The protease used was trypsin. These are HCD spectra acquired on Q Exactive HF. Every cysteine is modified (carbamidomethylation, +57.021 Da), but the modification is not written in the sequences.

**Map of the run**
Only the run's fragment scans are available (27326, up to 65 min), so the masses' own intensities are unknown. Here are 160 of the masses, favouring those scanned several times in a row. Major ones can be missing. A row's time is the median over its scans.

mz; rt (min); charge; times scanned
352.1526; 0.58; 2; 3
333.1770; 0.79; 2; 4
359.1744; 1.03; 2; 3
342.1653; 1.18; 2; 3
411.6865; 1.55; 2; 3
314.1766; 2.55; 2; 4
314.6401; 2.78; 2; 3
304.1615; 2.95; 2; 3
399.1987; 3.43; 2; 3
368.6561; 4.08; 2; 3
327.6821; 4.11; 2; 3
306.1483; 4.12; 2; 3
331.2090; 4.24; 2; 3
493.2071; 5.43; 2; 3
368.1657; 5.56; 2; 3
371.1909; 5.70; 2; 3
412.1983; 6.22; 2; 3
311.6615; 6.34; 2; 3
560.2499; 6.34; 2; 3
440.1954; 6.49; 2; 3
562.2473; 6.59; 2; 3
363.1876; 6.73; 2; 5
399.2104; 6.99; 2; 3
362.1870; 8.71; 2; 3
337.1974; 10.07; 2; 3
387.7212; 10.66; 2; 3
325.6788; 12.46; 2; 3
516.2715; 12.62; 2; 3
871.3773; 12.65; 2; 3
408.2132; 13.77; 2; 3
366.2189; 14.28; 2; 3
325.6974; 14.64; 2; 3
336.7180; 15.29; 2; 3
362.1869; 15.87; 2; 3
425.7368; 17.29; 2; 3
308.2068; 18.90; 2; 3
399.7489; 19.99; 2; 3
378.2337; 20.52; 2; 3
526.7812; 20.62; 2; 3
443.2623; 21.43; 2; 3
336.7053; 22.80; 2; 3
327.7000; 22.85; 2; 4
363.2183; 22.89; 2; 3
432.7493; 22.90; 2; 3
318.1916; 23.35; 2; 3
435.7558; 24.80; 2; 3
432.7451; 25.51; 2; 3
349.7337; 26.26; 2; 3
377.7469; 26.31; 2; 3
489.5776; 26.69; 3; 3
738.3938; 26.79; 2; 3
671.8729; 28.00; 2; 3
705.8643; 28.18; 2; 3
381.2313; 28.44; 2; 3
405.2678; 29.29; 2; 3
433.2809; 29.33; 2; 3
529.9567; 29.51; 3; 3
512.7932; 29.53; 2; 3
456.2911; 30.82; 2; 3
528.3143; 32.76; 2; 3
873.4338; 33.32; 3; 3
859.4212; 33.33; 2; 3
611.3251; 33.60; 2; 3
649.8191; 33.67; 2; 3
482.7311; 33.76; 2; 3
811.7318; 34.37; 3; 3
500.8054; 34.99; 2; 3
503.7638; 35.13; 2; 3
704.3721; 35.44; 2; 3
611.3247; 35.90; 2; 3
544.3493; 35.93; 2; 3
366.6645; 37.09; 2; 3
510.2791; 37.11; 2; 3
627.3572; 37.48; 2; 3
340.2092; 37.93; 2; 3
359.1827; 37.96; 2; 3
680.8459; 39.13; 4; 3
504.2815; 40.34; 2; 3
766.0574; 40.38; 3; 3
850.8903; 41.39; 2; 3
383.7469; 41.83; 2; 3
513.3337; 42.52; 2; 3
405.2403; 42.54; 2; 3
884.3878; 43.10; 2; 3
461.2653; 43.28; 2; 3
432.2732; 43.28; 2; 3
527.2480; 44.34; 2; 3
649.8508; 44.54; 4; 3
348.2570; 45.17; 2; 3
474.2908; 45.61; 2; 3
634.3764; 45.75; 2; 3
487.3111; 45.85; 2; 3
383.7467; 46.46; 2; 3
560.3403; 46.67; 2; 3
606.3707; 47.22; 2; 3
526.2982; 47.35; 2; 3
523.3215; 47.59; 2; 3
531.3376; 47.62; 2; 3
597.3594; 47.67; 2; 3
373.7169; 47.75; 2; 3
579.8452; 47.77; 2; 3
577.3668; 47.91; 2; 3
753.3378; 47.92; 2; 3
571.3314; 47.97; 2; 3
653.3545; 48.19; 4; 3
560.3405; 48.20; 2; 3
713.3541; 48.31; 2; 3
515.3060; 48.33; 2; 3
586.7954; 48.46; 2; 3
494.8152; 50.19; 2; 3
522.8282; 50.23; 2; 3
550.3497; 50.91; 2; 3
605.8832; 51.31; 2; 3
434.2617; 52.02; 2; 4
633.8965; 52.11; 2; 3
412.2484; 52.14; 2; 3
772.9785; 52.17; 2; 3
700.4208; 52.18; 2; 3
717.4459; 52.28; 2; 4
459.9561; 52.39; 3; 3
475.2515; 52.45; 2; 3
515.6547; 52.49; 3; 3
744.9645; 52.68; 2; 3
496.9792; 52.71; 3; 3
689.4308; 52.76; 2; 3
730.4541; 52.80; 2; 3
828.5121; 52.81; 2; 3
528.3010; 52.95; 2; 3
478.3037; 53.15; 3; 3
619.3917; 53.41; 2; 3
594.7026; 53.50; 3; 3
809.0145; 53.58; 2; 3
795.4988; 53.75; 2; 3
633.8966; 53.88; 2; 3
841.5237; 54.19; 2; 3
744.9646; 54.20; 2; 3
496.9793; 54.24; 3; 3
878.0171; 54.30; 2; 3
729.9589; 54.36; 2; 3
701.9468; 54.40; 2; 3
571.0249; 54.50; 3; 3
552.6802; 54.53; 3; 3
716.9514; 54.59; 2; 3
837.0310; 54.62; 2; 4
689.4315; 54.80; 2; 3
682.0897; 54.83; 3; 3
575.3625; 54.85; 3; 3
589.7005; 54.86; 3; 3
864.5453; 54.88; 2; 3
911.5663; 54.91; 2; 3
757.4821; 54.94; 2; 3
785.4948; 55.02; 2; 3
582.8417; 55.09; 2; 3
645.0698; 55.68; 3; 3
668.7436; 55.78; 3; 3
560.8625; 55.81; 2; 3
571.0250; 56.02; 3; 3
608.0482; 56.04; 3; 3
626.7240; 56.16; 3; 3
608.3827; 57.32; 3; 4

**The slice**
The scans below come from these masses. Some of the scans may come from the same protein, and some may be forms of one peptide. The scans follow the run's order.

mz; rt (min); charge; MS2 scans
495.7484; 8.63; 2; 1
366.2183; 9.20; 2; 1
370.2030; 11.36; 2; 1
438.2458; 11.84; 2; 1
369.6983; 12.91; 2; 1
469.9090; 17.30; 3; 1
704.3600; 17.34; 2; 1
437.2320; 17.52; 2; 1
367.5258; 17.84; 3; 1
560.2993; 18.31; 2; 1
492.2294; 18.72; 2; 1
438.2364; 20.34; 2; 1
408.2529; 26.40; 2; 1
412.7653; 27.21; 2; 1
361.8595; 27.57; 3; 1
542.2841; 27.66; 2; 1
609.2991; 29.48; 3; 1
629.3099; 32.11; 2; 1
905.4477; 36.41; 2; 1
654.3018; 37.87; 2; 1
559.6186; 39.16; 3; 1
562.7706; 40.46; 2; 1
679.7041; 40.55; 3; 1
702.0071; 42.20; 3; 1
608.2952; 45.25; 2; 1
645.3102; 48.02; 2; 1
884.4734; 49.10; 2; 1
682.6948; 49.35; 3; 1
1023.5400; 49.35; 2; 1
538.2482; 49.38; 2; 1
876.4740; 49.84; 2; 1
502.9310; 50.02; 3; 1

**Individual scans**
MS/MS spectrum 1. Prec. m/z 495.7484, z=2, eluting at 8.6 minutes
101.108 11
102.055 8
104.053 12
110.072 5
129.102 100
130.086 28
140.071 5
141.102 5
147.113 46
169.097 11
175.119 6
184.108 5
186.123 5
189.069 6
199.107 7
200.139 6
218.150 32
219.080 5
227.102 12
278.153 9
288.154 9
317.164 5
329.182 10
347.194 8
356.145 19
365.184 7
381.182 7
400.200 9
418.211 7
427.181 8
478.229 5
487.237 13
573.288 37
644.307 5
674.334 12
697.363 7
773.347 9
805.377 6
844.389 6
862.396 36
Peptide: KGMTPEEAK
Confidence in the match: 99%
Identified fragments:
147.113  y1
218.150  y2
347.194  y3
573.288  y5
674.334  y6
805.377  y7
862.396  y8
186.123  b2
317.164  b3
418.211  b4
644.307  b6
773.347  b7
844.389  b8
129.102  y1-18
130.086  y1-17
200.139  y2-18
329.182  y3-18
169.097  b2-17
400.200  b4-18
101.108  a1
487.237  precursor-17^2
189.069  GM internal
199.107  TP internal
227.102  PE internal
356.145  PEE internal
427.181  PEEA internal
102.055  E immonium
104.053  M immonium

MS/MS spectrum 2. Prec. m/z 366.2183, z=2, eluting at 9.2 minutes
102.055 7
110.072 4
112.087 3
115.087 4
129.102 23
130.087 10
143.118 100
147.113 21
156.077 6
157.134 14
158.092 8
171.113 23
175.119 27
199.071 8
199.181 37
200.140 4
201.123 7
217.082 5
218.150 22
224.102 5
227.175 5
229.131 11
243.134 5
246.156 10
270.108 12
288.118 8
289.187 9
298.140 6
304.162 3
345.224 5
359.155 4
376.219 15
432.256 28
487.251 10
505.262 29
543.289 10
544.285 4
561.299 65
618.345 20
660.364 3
Peptide: IIESAAK
Confidence in the match: 98%
Identified fragments:
147.113  y1
218.150  y2
289.187  y3
376.219  y4
505.262  y5
618.345  y6
227.175  b2
129.102  y1-18
130.087  y1-17
200.140  y2-18
201.123  y2-17
487.251  y5-18
199.181  a2
270.108  ESA-18 internal
288.118  ESA internal
359.155  ESAA internal
102.055  E immonium

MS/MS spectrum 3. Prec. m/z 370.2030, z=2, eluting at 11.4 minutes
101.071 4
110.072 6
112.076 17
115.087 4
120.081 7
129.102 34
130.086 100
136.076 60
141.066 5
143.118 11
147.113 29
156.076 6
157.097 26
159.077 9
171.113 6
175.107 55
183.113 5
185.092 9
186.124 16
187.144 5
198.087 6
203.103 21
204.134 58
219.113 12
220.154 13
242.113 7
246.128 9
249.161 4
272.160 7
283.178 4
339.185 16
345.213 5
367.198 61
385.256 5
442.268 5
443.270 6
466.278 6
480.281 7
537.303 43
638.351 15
Peptide: TTGIYGK
Confidence in the match: 99%
Identified fragments:
147.113  y1
204.134  y2
367.198  y3
480.281  y4
537.303  y5
638.351  y6
203.103  b2
129.102  y1-18
130.086  y1-17
186.124  y2-18
185.092  b2-18
242.113  b3-18
175.107  a2
141.066  TG-18 internal
143.118  GI-28 internal
159.077  TG internal
171.113  GI internal
272.160  TGI internal
136.076  Y immonium

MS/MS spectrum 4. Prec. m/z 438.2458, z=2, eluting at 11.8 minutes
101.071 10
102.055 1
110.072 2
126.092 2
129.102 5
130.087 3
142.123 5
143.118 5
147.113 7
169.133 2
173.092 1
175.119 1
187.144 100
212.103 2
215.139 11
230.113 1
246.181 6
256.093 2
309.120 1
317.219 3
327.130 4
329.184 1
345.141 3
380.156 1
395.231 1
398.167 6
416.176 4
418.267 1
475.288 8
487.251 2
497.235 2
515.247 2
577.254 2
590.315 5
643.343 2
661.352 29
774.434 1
Peptide: TIADGTAVK
Confidence in the match: 99%
Identified fragments:
147.113  y1
246.181  y2
317.219  y3
418.267  y4
475.288  y5
590.315  y6
661.352  y7
774.434  y8
215.139  b2
129.102  y1-18
130.087  y1-17
643.343  y7-18
187.144  a2
173.092  TA internal
212.103  GTA-18 internal
230.113  GTA internal
329.184  GTAV internal
345.141  ADGT internal

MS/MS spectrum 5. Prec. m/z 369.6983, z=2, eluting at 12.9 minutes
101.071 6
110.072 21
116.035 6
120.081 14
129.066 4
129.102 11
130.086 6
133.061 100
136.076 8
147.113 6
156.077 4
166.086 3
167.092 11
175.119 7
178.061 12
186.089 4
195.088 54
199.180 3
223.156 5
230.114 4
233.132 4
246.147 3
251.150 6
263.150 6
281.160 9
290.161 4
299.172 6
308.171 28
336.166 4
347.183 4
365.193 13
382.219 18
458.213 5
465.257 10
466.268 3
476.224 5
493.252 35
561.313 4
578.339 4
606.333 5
Peptide: GHLGQIN
Confidence in the match: 95%
Identified fragments:
133.061  y1
246.147  y2
195.088  b2
308.171  b3
365.193  b4
493.252  b5
606.333  b6
116.035  y1-17
290.161  b3-18
347.183  b4-18
476.224  b5-17
167.092  a2
465.257  a5
578.339  a6
186.089  GQ internal
223.156  HL-28 internal
251.150  HL internal
299.172  LGQ internal
101.071  Q immonium
110.072  H immonium

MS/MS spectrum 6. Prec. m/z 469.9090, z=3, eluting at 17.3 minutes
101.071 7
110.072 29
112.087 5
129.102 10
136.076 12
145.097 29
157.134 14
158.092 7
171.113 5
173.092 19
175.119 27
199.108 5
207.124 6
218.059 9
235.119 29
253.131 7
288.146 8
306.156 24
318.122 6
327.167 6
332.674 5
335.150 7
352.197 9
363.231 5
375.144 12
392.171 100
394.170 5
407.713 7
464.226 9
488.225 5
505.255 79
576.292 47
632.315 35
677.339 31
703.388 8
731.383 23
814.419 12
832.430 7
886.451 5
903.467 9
Peptide: APHPTAGVTAIGCR
Confidence in the match: 99%
Identified fragments:
175.119  y1
335.150  y2
392.171  y3
505.255  y4
253.131  y4^2
576.292  y5
677.339  y6
306.156  b3
632.315  b7
731.383  b8
832.430  b9
903.467  b10
158.092  y1-17
318.122  y2-17
375.144  y3-17
488.225  y4-17
886.451  y9-18
814.419  b9-18
407.713  b9-18^2
703.388  a8
145.097  TA-28 internal
171.113  IG internal
173.092  TA internal
199.108  PT internal
207.124  PH-28 internal
218.059  GC internal
235.119  PH internal
327.167  PTAG internal
110.072  H immonium
112.087  R-17 immonium

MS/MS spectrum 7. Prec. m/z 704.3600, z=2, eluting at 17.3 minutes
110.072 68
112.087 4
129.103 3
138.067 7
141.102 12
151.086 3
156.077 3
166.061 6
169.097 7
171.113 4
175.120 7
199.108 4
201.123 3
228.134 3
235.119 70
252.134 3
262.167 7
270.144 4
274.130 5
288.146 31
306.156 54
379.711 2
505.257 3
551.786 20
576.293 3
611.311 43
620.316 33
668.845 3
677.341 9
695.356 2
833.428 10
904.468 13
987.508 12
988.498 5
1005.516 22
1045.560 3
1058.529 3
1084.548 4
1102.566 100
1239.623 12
Same neutral mass as scan 6, in a different charge state and at about the same time. Shared peaks include that scan's b3, y1, y4, y5 and y6.
Peptide: APHPTAGVTAIGCR
Confidence in the match: 99%
Identified fragments:
175.120  y1
505.257  y4
576.293  y5
677.341  y6
833.428  y8
904.468  y9
1005.516  y10
1102.566  y11
551.786  y11^2
1239.623  y12
620.316  y12^2
668.845  y13^2
169.097  b2
306.156  b3
987.508  y10-18
988.498  y10-17
1084.548  y11-18
611.311  y12-18^2
151.086  b2-18
288.146  b3-18
141.102  a2
695.356  precursor-18^2
171.113  IG internal
199.108  PT internal
201.123  VT internal
228.134  AGV internal
235.119  PH internal
252.134  PTA-18 internal
270.144  PTA internal
110.072  H immonium
112.087  R-17 immonium

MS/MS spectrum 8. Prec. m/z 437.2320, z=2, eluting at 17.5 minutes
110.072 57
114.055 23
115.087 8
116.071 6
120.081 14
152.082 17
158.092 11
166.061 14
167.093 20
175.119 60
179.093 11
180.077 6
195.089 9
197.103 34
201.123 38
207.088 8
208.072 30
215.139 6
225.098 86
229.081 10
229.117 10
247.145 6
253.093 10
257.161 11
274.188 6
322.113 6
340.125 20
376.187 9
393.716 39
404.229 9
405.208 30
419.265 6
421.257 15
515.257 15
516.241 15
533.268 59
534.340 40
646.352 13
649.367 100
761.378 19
Peptide: SHDIFVR
Confidence in the match: 99%
Identified fragments:
175.119  y1
274.188  y2
421.257  y3
534.340  y4
649.367  y5
393.716  y6^2
225.098  b2
340.125  b3
158.092  y1-17
257.161  y2-17
404.229  y3-17
207.088  b2-18
322.113  b3-18
197.103  a2
201.123  DI-28 internal
229.117  DI internal
247.145  FV internal
253.093  HD internal
376.187  DIF internal
110.072  H immonium
120.081  F immonium

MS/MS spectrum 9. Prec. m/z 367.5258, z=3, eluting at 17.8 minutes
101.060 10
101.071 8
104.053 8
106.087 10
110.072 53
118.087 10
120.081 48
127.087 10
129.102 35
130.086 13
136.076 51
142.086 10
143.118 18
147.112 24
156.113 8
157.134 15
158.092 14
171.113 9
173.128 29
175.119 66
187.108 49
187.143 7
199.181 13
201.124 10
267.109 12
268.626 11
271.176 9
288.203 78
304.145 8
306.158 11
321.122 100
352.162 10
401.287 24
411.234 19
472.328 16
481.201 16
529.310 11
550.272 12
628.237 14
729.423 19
Peptide: DVHEM[Oxidation]ALIR at M+1
Confidence in the match: 99%
Identified fragments:
175.119  y1
288.203  y2
401.287  y3
472.328  y4
352.162  b3
481.201  b4
628.237  b5
158.092  y1-17
271.176  y2-17
187.108  a2
104.053  M immonium
110.072  H immonium

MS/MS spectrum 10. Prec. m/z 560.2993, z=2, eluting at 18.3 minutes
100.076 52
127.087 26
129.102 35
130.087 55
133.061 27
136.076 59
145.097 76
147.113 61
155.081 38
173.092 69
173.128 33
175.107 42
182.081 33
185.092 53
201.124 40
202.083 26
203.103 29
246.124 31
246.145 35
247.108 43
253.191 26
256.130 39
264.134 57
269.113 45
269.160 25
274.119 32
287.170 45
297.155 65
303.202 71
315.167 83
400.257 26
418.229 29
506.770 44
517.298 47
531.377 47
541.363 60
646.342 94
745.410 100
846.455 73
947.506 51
Peptide: ATTTVEVDGVK
Confidence in the match: 99%
Identified fragments:
147.113  y1
303.202  y3
418.229  y4
517.298  y5
646.342  y6
745.410  y7
846.455  y8
947.506  y9
173.092  b2
129.102  y1-18
130.087  y1-17
155.081  b2-18
256.130  b3-18
145.097  a2
246.145  a3
173.128  TV-28 internal
175.107  TT-28 internal
185.092  TT-18 internal
201.124  TV internal
203.103  TT internal

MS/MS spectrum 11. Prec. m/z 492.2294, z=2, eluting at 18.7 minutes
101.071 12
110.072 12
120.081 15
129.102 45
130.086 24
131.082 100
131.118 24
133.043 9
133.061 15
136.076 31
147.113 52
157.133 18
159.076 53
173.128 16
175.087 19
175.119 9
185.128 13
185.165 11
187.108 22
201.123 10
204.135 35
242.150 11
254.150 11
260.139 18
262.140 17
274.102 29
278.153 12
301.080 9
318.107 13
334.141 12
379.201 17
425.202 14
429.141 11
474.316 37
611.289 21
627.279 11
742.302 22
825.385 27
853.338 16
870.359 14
Peptide: SADVTMTMK
Confidence in the match: 99%
Identified fragments:
147.113  y1
278.153  y2
379.201  y3
611.289  y5
825.385  y7
159.076  b2
274.102  b3
129.102  y1-18
130.086  y1-17
131.082  a2
334.141  TMT internal

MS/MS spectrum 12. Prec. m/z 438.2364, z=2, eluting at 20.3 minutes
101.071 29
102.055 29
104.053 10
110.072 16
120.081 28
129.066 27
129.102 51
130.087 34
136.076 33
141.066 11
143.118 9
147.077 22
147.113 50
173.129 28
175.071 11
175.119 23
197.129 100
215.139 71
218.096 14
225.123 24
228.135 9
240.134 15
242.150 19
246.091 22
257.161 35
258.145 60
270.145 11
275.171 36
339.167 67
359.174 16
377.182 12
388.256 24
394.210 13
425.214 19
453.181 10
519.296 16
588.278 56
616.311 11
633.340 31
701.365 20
Peptide: ELNMIQK
Confidence in the match: 99%
Identified fragments:
147.113  y1
275.171  y2
388.256  y3
519.296  y4
633.340  y5
129.102  y1-18
130.087  y1-17
257.161  y2-18
258.145  y2-17
616.311  y5-17
225.123  b2-18
339.167  b3-18
102.055  a1
215.139  a2
218.096  NM-28 internal
228.135  LN internal
242.150  IQ internal
246.091  NM internal
359.174  LNM internal
101.071  Q immonium
104.053  M immonium

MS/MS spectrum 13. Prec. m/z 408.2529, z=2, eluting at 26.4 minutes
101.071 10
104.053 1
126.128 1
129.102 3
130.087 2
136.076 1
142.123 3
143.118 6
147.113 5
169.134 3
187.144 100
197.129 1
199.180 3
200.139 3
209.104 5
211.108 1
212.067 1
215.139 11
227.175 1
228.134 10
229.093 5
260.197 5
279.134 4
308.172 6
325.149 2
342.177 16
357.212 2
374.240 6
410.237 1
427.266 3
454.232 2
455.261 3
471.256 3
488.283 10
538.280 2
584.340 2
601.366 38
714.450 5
Peptide: TLLNNLK
Confidence in the match: 99%
Identified fragments:
147.113  y1
260.197  y2
374.240  y3
488.283  y4
601.366  y5
714.450  y6
215.139  b2
129.102  y1-18
130.087  y1-17
357.212  y3-17
471.256  y4-17
584.340  y5-17
197.129  b2-18
187.144  a2
199.180  LL-28 internal
200.139  LN-28 internal
227.175  LL internal
228.134  LN internal
229.093  NN internal
342.177  LNN internal
455.261  LLNN internal

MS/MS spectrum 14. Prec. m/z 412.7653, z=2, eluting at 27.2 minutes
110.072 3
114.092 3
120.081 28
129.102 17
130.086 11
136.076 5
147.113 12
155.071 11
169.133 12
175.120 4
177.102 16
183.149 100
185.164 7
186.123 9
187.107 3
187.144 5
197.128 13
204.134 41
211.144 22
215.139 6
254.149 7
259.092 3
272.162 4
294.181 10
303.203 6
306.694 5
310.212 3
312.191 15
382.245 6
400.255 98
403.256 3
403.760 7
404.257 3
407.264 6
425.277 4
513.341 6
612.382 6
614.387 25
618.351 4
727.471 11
Peptide: PITIPVGK
Confidence in the match: 99%
Identified fragments:
147.113  y1
204.134  y2
303.203  y3
400.255  y4
513.341  y5
614.387  y6
727.471  y7
211.144  b2
312.191  b3
425.277  b4
129.102  y1-18
130.086  y1-17
186.123  y2-18
187.107  y2-17
382.245  y4-18
294.181  b3-18
407.264  b4-18
183.149  a2
403.760  precursor-18^2
169.133  PV-28 internal
187.144  IT-28 internal
197.128  PV internal
215.139  IT internal
254.149  PVG internal
310.212  IPV internal

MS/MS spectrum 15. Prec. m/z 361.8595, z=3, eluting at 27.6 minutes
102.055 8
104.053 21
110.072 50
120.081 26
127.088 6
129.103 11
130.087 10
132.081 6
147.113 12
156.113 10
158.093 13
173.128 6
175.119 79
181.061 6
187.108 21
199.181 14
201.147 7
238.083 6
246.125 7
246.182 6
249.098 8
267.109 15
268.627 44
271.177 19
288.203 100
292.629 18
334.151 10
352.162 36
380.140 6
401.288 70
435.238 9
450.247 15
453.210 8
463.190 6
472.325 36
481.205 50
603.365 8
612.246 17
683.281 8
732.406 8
Peptide: DVHEMALIR
Confidence in the match: 99%
Identified fragments:
175.119  y1
288.203  y2
401.288  y3
201.147  y3^2
472.325  y4
603.365  y5
732.406  y6
435.238  y7^2
352.162  b3
481.205  b4
612.246  b5
683.281  b6
158.093  y1-17
271.177  y2-17
334.151  b3-18
463.190  b4-18
187.108  a2
453.210  a4
249.098  HE-18 internal
267.109  HE internal
102.055  E immonium
104.053  M immonium
110.072  H immonium

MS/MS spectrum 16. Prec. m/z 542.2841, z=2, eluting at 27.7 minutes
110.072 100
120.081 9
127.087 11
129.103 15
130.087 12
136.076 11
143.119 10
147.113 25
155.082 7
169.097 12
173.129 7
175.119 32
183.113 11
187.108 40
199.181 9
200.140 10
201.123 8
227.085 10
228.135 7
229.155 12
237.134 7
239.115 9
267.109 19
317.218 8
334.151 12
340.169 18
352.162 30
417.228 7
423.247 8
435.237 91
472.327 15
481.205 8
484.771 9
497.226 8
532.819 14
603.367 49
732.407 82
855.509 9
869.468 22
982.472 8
The same neutral mass as scan 15, in a different charge state and at about the same time. The peaks in common include that scan's b3, b4, y1, y4, y5, y6 and y7^2.
Peptide: DVHEMALIR
Confidence in the match: 99%
Identified fragments:
175.119  y1
472.327  y4
603.367  y5
732.407  y6
869.468  y7
435.237  y7^2
484.771  y8^2
352.162  b3
481.205  b4
334.151  b3-18
187.108  a2
237.134  VH internal
239.115  HE-28 internal
267.109  HE internal
110.072  H immonium

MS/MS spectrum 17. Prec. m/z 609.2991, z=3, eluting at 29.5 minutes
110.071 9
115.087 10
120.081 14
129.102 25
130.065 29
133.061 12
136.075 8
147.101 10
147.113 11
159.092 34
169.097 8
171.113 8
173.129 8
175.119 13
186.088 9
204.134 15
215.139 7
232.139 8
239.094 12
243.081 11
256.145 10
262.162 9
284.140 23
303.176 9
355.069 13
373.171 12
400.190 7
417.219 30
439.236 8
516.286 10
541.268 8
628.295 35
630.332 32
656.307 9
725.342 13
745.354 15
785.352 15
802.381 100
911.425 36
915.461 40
Peptide: KEDPASPWLGDNVNAGR
Confidence in the match: 99%
Identified fragments:
175.119  y1
232.139  y2
303.176  y3
417.219  y4
516.286  y5
630.332  y6
745.354  y7
802.381  y8
915.461  y9
373.171  b3
541.268  b5
628.295  b6
725.342  b7
911.425  b8
400.190  y4-17
785.352  y8-17
169.097  PA internal
171.113  LG internal
186.088  NA internal
256.145  PW-28 internal
284.140  PW internal
159.092  W immonium

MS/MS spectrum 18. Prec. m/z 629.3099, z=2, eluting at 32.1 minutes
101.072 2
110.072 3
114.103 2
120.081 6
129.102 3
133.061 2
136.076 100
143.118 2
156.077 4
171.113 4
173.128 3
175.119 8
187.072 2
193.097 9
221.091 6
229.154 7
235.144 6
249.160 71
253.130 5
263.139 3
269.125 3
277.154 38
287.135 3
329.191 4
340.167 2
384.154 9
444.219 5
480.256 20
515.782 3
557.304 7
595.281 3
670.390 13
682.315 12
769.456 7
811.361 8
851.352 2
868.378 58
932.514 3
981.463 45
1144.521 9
Peptide: IYIGESDTGFR
Confidence in the match: 99%
Identified fragments:
175.119  y1
480.256  y4
595.281  y5
682.315  y6
811.361  y7
868.378  y8
981.463  y9
1144.521  y10
277.154  b2
851.352  y8-17
249.160  a2
143.118  IG-28 internal
171.113  IG internal
187.072  GE internal
120.081  F immonium
136.076  Y immonium

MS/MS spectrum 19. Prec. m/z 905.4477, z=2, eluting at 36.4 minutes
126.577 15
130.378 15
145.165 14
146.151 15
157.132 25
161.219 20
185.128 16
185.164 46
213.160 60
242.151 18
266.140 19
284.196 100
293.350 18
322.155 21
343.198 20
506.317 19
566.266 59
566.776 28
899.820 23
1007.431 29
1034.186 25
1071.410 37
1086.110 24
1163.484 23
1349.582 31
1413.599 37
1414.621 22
Peptide: VIAITQLTSTSEEDM[Oxidation]R
Confidence in the match: 90%
Identified fragments:
322.155  y2
1071.410  y9
1413.599  y12
213.160  b2
284.196  b3
1007.431  y9-64
185.164  a2
343.198  ITQ internal

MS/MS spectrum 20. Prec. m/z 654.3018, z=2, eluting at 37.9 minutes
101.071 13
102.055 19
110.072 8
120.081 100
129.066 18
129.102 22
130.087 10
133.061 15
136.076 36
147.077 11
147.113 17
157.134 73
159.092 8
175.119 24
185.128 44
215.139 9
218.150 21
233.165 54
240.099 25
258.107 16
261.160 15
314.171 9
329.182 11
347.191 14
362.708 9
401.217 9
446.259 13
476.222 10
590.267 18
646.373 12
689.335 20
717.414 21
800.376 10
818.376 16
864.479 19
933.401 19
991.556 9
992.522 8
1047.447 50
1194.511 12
Peptide: LFNDEVNWDR
Confidence in the match: 99%
Identified fragments:
175.119  y1
476.222  y3
590.267  y4
689.335  y5
818.376  y6
933.401  y7
1047.447  y8
1194.511  y9
261.160  b2
233.165  a2
102.055  E immonium
120.081  F immonium
159.092  W immonium

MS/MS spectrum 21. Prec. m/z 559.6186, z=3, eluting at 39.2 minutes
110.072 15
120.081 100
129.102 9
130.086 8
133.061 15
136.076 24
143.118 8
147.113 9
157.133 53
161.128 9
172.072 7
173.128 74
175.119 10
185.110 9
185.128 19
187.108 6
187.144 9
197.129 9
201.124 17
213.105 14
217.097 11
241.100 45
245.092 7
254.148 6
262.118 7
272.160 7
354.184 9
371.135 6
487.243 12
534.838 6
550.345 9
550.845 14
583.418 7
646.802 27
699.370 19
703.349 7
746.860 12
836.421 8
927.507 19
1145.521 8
Peptide: ALSIFGDHQDIYAAR
Confidence in the match: 99%
Identified fragments:
175.119  y1
836.421  y7
487.243  y8^2
1145.521  y10
646.802  y11^2
703.349  y12^2
746.860  y13^2
185.128  b2
272.160  b3
254.148  b3-18
157.133  a2
173.128  LS-28 internal
201.124  LS internal
110.072  H immonium
120.081  F immonium
136.076  Y immonium

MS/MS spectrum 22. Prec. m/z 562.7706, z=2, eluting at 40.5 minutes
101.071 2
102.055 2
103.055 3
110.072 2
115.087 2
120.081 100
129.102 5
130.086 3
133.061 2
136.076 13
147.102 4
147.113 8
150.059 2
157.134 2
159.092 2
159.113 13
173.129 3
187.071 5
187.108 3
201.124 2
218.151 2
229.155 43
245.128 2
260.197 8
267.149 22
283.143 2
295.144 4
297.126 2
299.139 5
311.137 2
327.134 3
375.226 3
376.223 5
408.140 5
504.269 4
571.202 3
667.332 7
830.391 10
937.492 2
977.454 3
Peptide: FFYYEDLK
Confidence in the match: 99%
Identified fragments:
147.113  y1
260.197  y2
375.226  y3
504.269  y4
667.332  y5
830.391  y6
977.454  y7
295.144  b2
129.102  y1-18
130.086  y1-17
267.149  a2
283.143  FY-28 internal
299.139  YY-28 internal
311.137  FY internal
327.134  YY internal
408.140  YED internal
571.202  YYED internal
102.055  E immonium
120.081  F immonium
136.076  Y immonium

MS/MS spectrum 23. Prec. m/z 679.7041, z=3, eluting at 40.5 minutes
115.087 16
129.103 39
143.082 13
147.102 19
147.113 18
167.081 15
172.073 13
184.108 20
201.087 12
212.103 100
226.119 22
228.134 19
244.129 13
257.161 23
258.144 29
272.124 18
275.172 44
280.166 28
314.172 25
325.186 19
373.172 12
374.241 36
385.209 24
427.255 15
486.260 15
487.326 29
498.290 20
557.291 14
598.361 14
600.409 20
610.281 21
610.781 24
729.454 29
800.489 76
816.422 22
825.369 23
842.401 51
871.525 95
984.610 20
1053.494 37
Peptide: unknown

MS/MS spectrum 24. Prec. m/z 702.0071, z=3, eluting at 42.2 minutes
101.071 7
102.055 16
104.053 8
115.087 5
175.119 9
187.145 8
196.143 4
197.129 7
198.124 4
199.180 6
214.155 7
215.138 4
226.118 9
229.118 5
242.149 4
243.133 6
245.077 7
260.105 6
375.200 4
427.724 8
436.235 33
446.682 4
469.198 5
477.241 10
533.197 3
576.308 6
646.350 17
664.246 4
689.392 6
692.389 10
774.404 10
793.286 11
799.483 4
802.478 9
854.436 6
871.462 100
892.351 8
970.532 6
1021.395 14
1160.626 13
Peptide: MQSGEMEVELVPQGTLAER
Confidence in the match: 99%
Identified fragments:
175.119  y1
375.200  y3
646.350  y6
774.404  y7
871.462  y8
436.235  y8^2
970.532  y9
260.105  b2
533.197  b5
664.246  b6
793.286  b7
892.351  b8
1021.395  b9
854.436  y8-17
427.724  y8-17^2
187.145  TL-28 internal
197.129  VP internal
198.124  PQ-28 internal
215.138  TL internal
226.118  PQ internal
229.118  EV internal
243.133  EL internal
101.071  Q immonium
102.055  E immonium
104.053  M immonium

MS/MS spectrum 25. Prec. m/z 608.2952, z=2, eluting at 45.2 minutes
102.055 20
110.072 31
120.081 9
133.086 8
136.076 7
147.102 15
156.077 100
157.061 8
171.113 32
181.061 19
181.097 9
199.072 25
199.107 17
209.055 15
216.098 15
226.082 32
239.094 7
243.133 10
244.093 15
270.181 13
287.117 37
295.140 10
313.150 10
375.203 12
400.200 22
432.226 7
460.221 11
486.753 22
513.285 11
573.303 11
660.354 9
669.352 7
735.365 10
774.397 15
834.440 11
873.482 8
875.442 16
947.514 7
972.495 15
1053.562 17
Peptide: ENPTNFLLMH
Confidence in the match: 99%
Identified fragments:
156.077  y1
287.117  y2
400.200  y3
513.285  y4
660.354  y5
774.397  y6
875.442  y7
972.495  y8
486.753  y8^2
244.093  b2
226.082  b2-18
102.055  a1
216.098  a2
313.150  a3
171.113  PT-28 internal
181.097  PT-18 internal
199.107  PT internal
375.203  NFL internal
460.221  PTNF internal
573.303  PTNFL internal
110.072  H immonium
120.081  F immonium

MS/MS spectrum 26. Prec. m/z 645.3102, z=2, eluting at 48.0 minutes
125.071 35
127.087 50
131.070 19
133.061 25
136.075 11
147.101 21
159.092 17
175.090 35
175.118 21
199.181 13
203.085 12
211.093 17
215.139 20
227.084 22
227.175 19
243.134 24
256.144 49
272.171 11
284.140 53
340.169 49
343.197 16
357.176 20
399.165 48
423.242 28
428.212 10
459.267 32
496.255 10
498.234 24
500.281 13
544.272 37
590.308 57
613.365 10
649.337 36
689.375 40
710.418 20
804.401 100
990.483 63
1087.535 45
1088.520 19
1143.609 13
Peptide: AMPWDVMGGVAR
Confidence in the match: 99%
Identified fragments:
175.118  y1
459.267  y5
590.308  y6
689.375  y7
804.401  y8
990.483  y9
1087.535  y10
544.272  y10^2
203.085  b2
175.090  a2
399.165  PWD internal
498.234  PWDV internal
159.092  W immonium

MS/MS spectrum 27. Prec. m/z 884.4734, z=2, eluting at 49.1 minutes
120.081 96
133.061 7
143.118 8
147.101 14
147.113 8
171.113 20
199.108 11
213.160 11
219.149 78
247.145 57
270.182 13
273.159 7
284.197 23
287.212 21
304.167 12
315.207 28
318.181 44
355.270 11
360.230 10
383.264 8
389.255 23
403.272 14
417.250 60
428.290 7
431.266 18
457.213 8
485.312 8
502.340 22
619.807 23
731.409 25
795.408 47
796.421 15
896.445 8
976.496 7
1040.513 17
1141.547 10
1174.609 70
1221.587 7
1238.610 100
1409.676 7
Peptide: FVLGLPTGSTPLQM[Oxidation]YK
Confidence in the match: 99%
Identified fragments:
147.113  y1
457.213  y3
795.408  y6
1040.513  y9
1141.547  y10
1238.610  y11
619.807  y11^2
247.145  b2
360.230  b3
417.250  b4
731.409  y6-64
1174.609  y11-64
1221.587  y11-17
219.149  a2
389.255  a4
143.118  LG-28 internal
171.113  LG internal
199.108  PT internal
213.160  VL internal
270.182  VLG internal
284.197  LGL internal
383.264  VLGL internal
120.081  F immonium

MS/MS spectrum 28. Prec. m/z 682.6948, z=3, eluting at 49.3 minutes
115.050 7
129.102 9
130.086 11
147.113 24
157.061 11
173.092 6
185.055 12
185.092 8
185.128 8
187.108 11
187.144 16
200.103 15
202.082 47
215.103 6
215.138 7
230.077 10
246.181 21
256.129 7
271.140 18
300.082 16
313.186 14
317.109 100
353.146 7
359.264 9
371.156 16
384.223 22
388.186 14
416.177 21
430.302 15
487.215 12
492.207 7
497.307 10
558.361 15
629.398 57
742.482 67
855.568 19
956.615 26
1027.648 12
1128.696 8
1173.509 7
Peptide: SNDVAGDGTTTATILAQAIVK
Confidence in the match: 99%
Identified fragments:
147.113  y1
246.181  y2
359.264  y3
430.302  y4
558.361  y5
629.398  y6
742.482  y7
855.568  y8
956.615  y9
1027.648  y10
1128.696  y11
202.082  b2
317.109  b3
416.177  b4
487.215  b5
129.102  y1-18
130.086  y1-17
185.055  b2-17
300.082  b3-17
1173.509  b13-18
388.186  a4
173.092  TA internal
185.128  LA internal
187.108  DV-28 internal
187.144  TI-28 internal
200.103  AQ internal
215.103  DV internal
215.138  TI internal
230.077  ND internal
271.140  AQA internal
313.186  LAQ internal
384.223  LAQA internal

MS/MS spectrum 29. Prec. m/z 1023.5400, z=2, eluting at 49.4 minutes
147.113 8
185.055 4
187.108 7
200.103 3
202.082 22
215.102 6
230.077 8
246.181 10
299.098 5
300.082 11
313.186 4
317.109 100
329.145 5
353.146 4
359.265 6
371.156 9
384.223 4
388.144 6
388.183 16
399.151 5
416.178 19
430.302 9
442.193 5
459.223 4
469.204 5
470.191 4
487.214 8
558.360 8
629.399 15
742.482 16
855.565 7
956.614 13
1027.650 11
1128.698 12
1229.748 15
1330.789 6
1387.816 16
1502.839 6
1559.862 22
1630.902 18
Same neutral mass as scan 28, at another charge and at about the same time. The peaks in common include that scan's y4, y5, y6, y7, y8, y9, y10 and y11.
Peptide: SNDVAGDGTTTATILAQAIVK
Confidence in the match: 99%
Identified fragments:
147.113  y1
246.181  y2
359.265  y3
430.302  y4
558.360  y5
629.399  y6
742.482  y7
855.565  y8
956.614  y9
1027.650  y10
1128.698  y11
1229.748  y12
1330.789  y13
1387.816  y14
1502.839  y15
1559.862  y16
1630.902  y17
202.082  b2
317.109  b3
416.178  b4
487.214  b5
185.055  b2-17
299.098  b3-18
300.082  b3-17
399.151  b4-17
469.204  b5-18
470.191  b5-17
388.183  a4
459.223  a5
187.108  DV-28 internal
200.103  AQ internal
215.102  DV internal
230.077  ND internal
313.186  LAQ internal
329.145  NDV internal
384.223  LAQA internal

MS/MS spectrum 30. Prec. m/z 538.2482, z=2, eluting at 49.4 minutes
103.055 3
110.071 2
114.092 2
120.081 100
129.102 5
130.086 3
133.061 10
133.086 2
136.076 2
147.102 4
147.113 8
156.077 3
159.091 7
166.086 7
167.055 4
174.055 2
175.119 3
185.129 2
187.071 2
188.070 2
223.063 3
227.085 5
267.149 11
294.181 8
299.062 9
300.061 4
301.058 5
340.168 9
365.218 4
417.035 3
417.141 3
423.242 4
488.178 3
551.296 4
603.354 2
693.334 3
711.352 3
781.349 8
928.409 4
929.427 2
Peptide: FFDDWAFK
Confidence in the match: 99%
Identified fragments:
147.113  y1
294.181  y2
365.218  y3
551.296  y4
781.349  y6
928.409  y7
129.102  y1-18
130.086  y1-17
267.149  a2
417.141  DDW internal
488.178  DDWA internal
120.081  F immonium
159.091  W immonium

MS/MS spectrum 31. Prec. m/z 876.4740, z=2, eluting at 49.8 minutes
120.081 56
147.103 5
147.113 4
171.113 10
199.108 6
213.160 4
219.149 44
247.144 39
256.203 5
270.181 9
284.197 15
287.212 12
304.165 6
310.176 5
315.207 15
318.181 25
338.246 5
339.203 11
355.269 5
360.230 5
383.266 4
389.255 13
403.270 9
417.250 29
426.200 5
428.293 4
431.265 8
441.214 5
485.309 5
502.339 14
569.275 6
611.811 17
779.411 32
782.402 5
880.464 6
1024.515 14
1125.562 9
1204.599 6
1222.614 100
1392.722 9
Against scan 27, this peptide measures about 16.00 Da lighter. Recurring here: scan 27's b2, b3, b4 and y1. Moved by the same mass: that scan's y3 to 441.214, y6 to 779.411, y9 to 1024.515, y10 to 1125.562, y11 to 1222.614.
Peptide: FVLGLPTGSTPLQMYK
Confidence in the match: 99%
Identified fragments:
147.113  y1
310.176  y2
441.214  y3
569.275  y4
779.411  y6
880.464  y7
1024.515  y9
1125.562  y10
1222.614  y11
611.811  y11^2
1392.722  y13
247.144  b2
360.230  b3
417.250  b4
1204.599  y11-18
219.149  a2
389.255  a4
171.113  LG internal
199.108  PT internal
213.160  VL internal
270.181  VLG internal
284.197  LGL internal
339.203  PLQ internal
383.266  VLGL internal
120.081  F immonium

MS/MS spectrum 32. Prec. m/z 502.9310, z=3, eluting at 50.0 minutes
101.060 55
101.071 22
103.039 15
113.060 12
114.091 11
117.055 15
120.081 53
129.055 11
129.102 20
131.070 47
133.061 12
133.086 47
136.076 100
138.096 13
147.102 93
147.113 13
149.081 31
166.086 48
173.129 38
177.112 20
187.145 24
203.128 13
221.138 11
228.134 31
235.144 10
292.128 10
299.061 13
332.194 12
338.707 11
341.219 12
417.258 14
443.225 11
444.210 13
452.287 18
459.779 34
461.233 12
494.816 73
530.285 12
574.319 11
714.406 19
Peptide: TVQDVINYIEANK
Confidence in the match: 90%
Identified fragments:
147.113  y1
332.194  y3
461.233  y4
574.319  y5
444.210  b4
129.102  y1-18
443.225  y4-18
173.129  a2
101.071  Q immonium
136.076  Y immonium

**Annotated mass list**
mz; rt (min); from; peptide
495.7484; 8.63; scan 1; KGMTPEEAK
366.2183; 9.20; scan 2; IIESAAK
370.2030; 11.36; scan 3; TTGIYGK
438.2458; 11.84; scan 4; TIADGTAVK
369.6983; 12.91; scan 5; GHLGQIN
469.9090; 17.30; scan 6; APHPTAGVTAIGCR
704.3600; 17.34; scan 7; APHPTAGVTAIGCR
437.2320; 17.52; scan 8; SHDIFVR
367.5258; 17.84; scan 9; DVHEM[Oxidation]ALIR at M+1
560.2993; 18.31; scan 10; ATTTVEVDGVK
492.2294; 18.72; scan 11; SADVTMTMK
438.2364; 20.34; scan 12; ELNMIQK
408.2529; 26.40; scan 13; TLLNNLK
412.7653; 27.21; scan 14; PITIPVGK
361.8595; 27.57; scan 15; DVHEMALIR
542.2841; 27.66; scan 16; DVHEMALIR
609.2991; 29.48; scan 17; KEDPASPWLGDNVNAGR
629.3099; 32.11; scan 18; IYIGESDTGFR
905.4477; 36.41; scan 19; VIAITQLTSTSEEDM[Oxidation]R
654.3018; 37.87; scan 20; LFNDEVNWDR
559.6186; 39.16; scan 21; ALSIFGDHQDIYAAR
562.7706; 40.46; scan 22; FFYYEDLK
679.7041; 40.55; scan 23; unassigned
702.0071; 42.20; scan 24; MQSGEMEVELVPQGTLAER
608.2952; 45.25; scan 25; ENPTNFLLMH
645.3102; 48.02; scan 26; AMPWDVMGGVAR
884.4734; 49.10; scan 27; FVLGLPTGSTPLQM[Oxidation]YK
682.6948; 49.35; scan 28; SNDVAGDGTTTATILAQAIVK
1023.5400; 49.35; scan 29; SNDVAGDGTTTATILAQAIVK
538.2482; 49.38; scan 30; FFDDWAFK
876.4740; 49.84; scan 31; FVLGLPTGSTPLQMYK
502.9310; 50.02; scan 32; TVQDVINYIEANK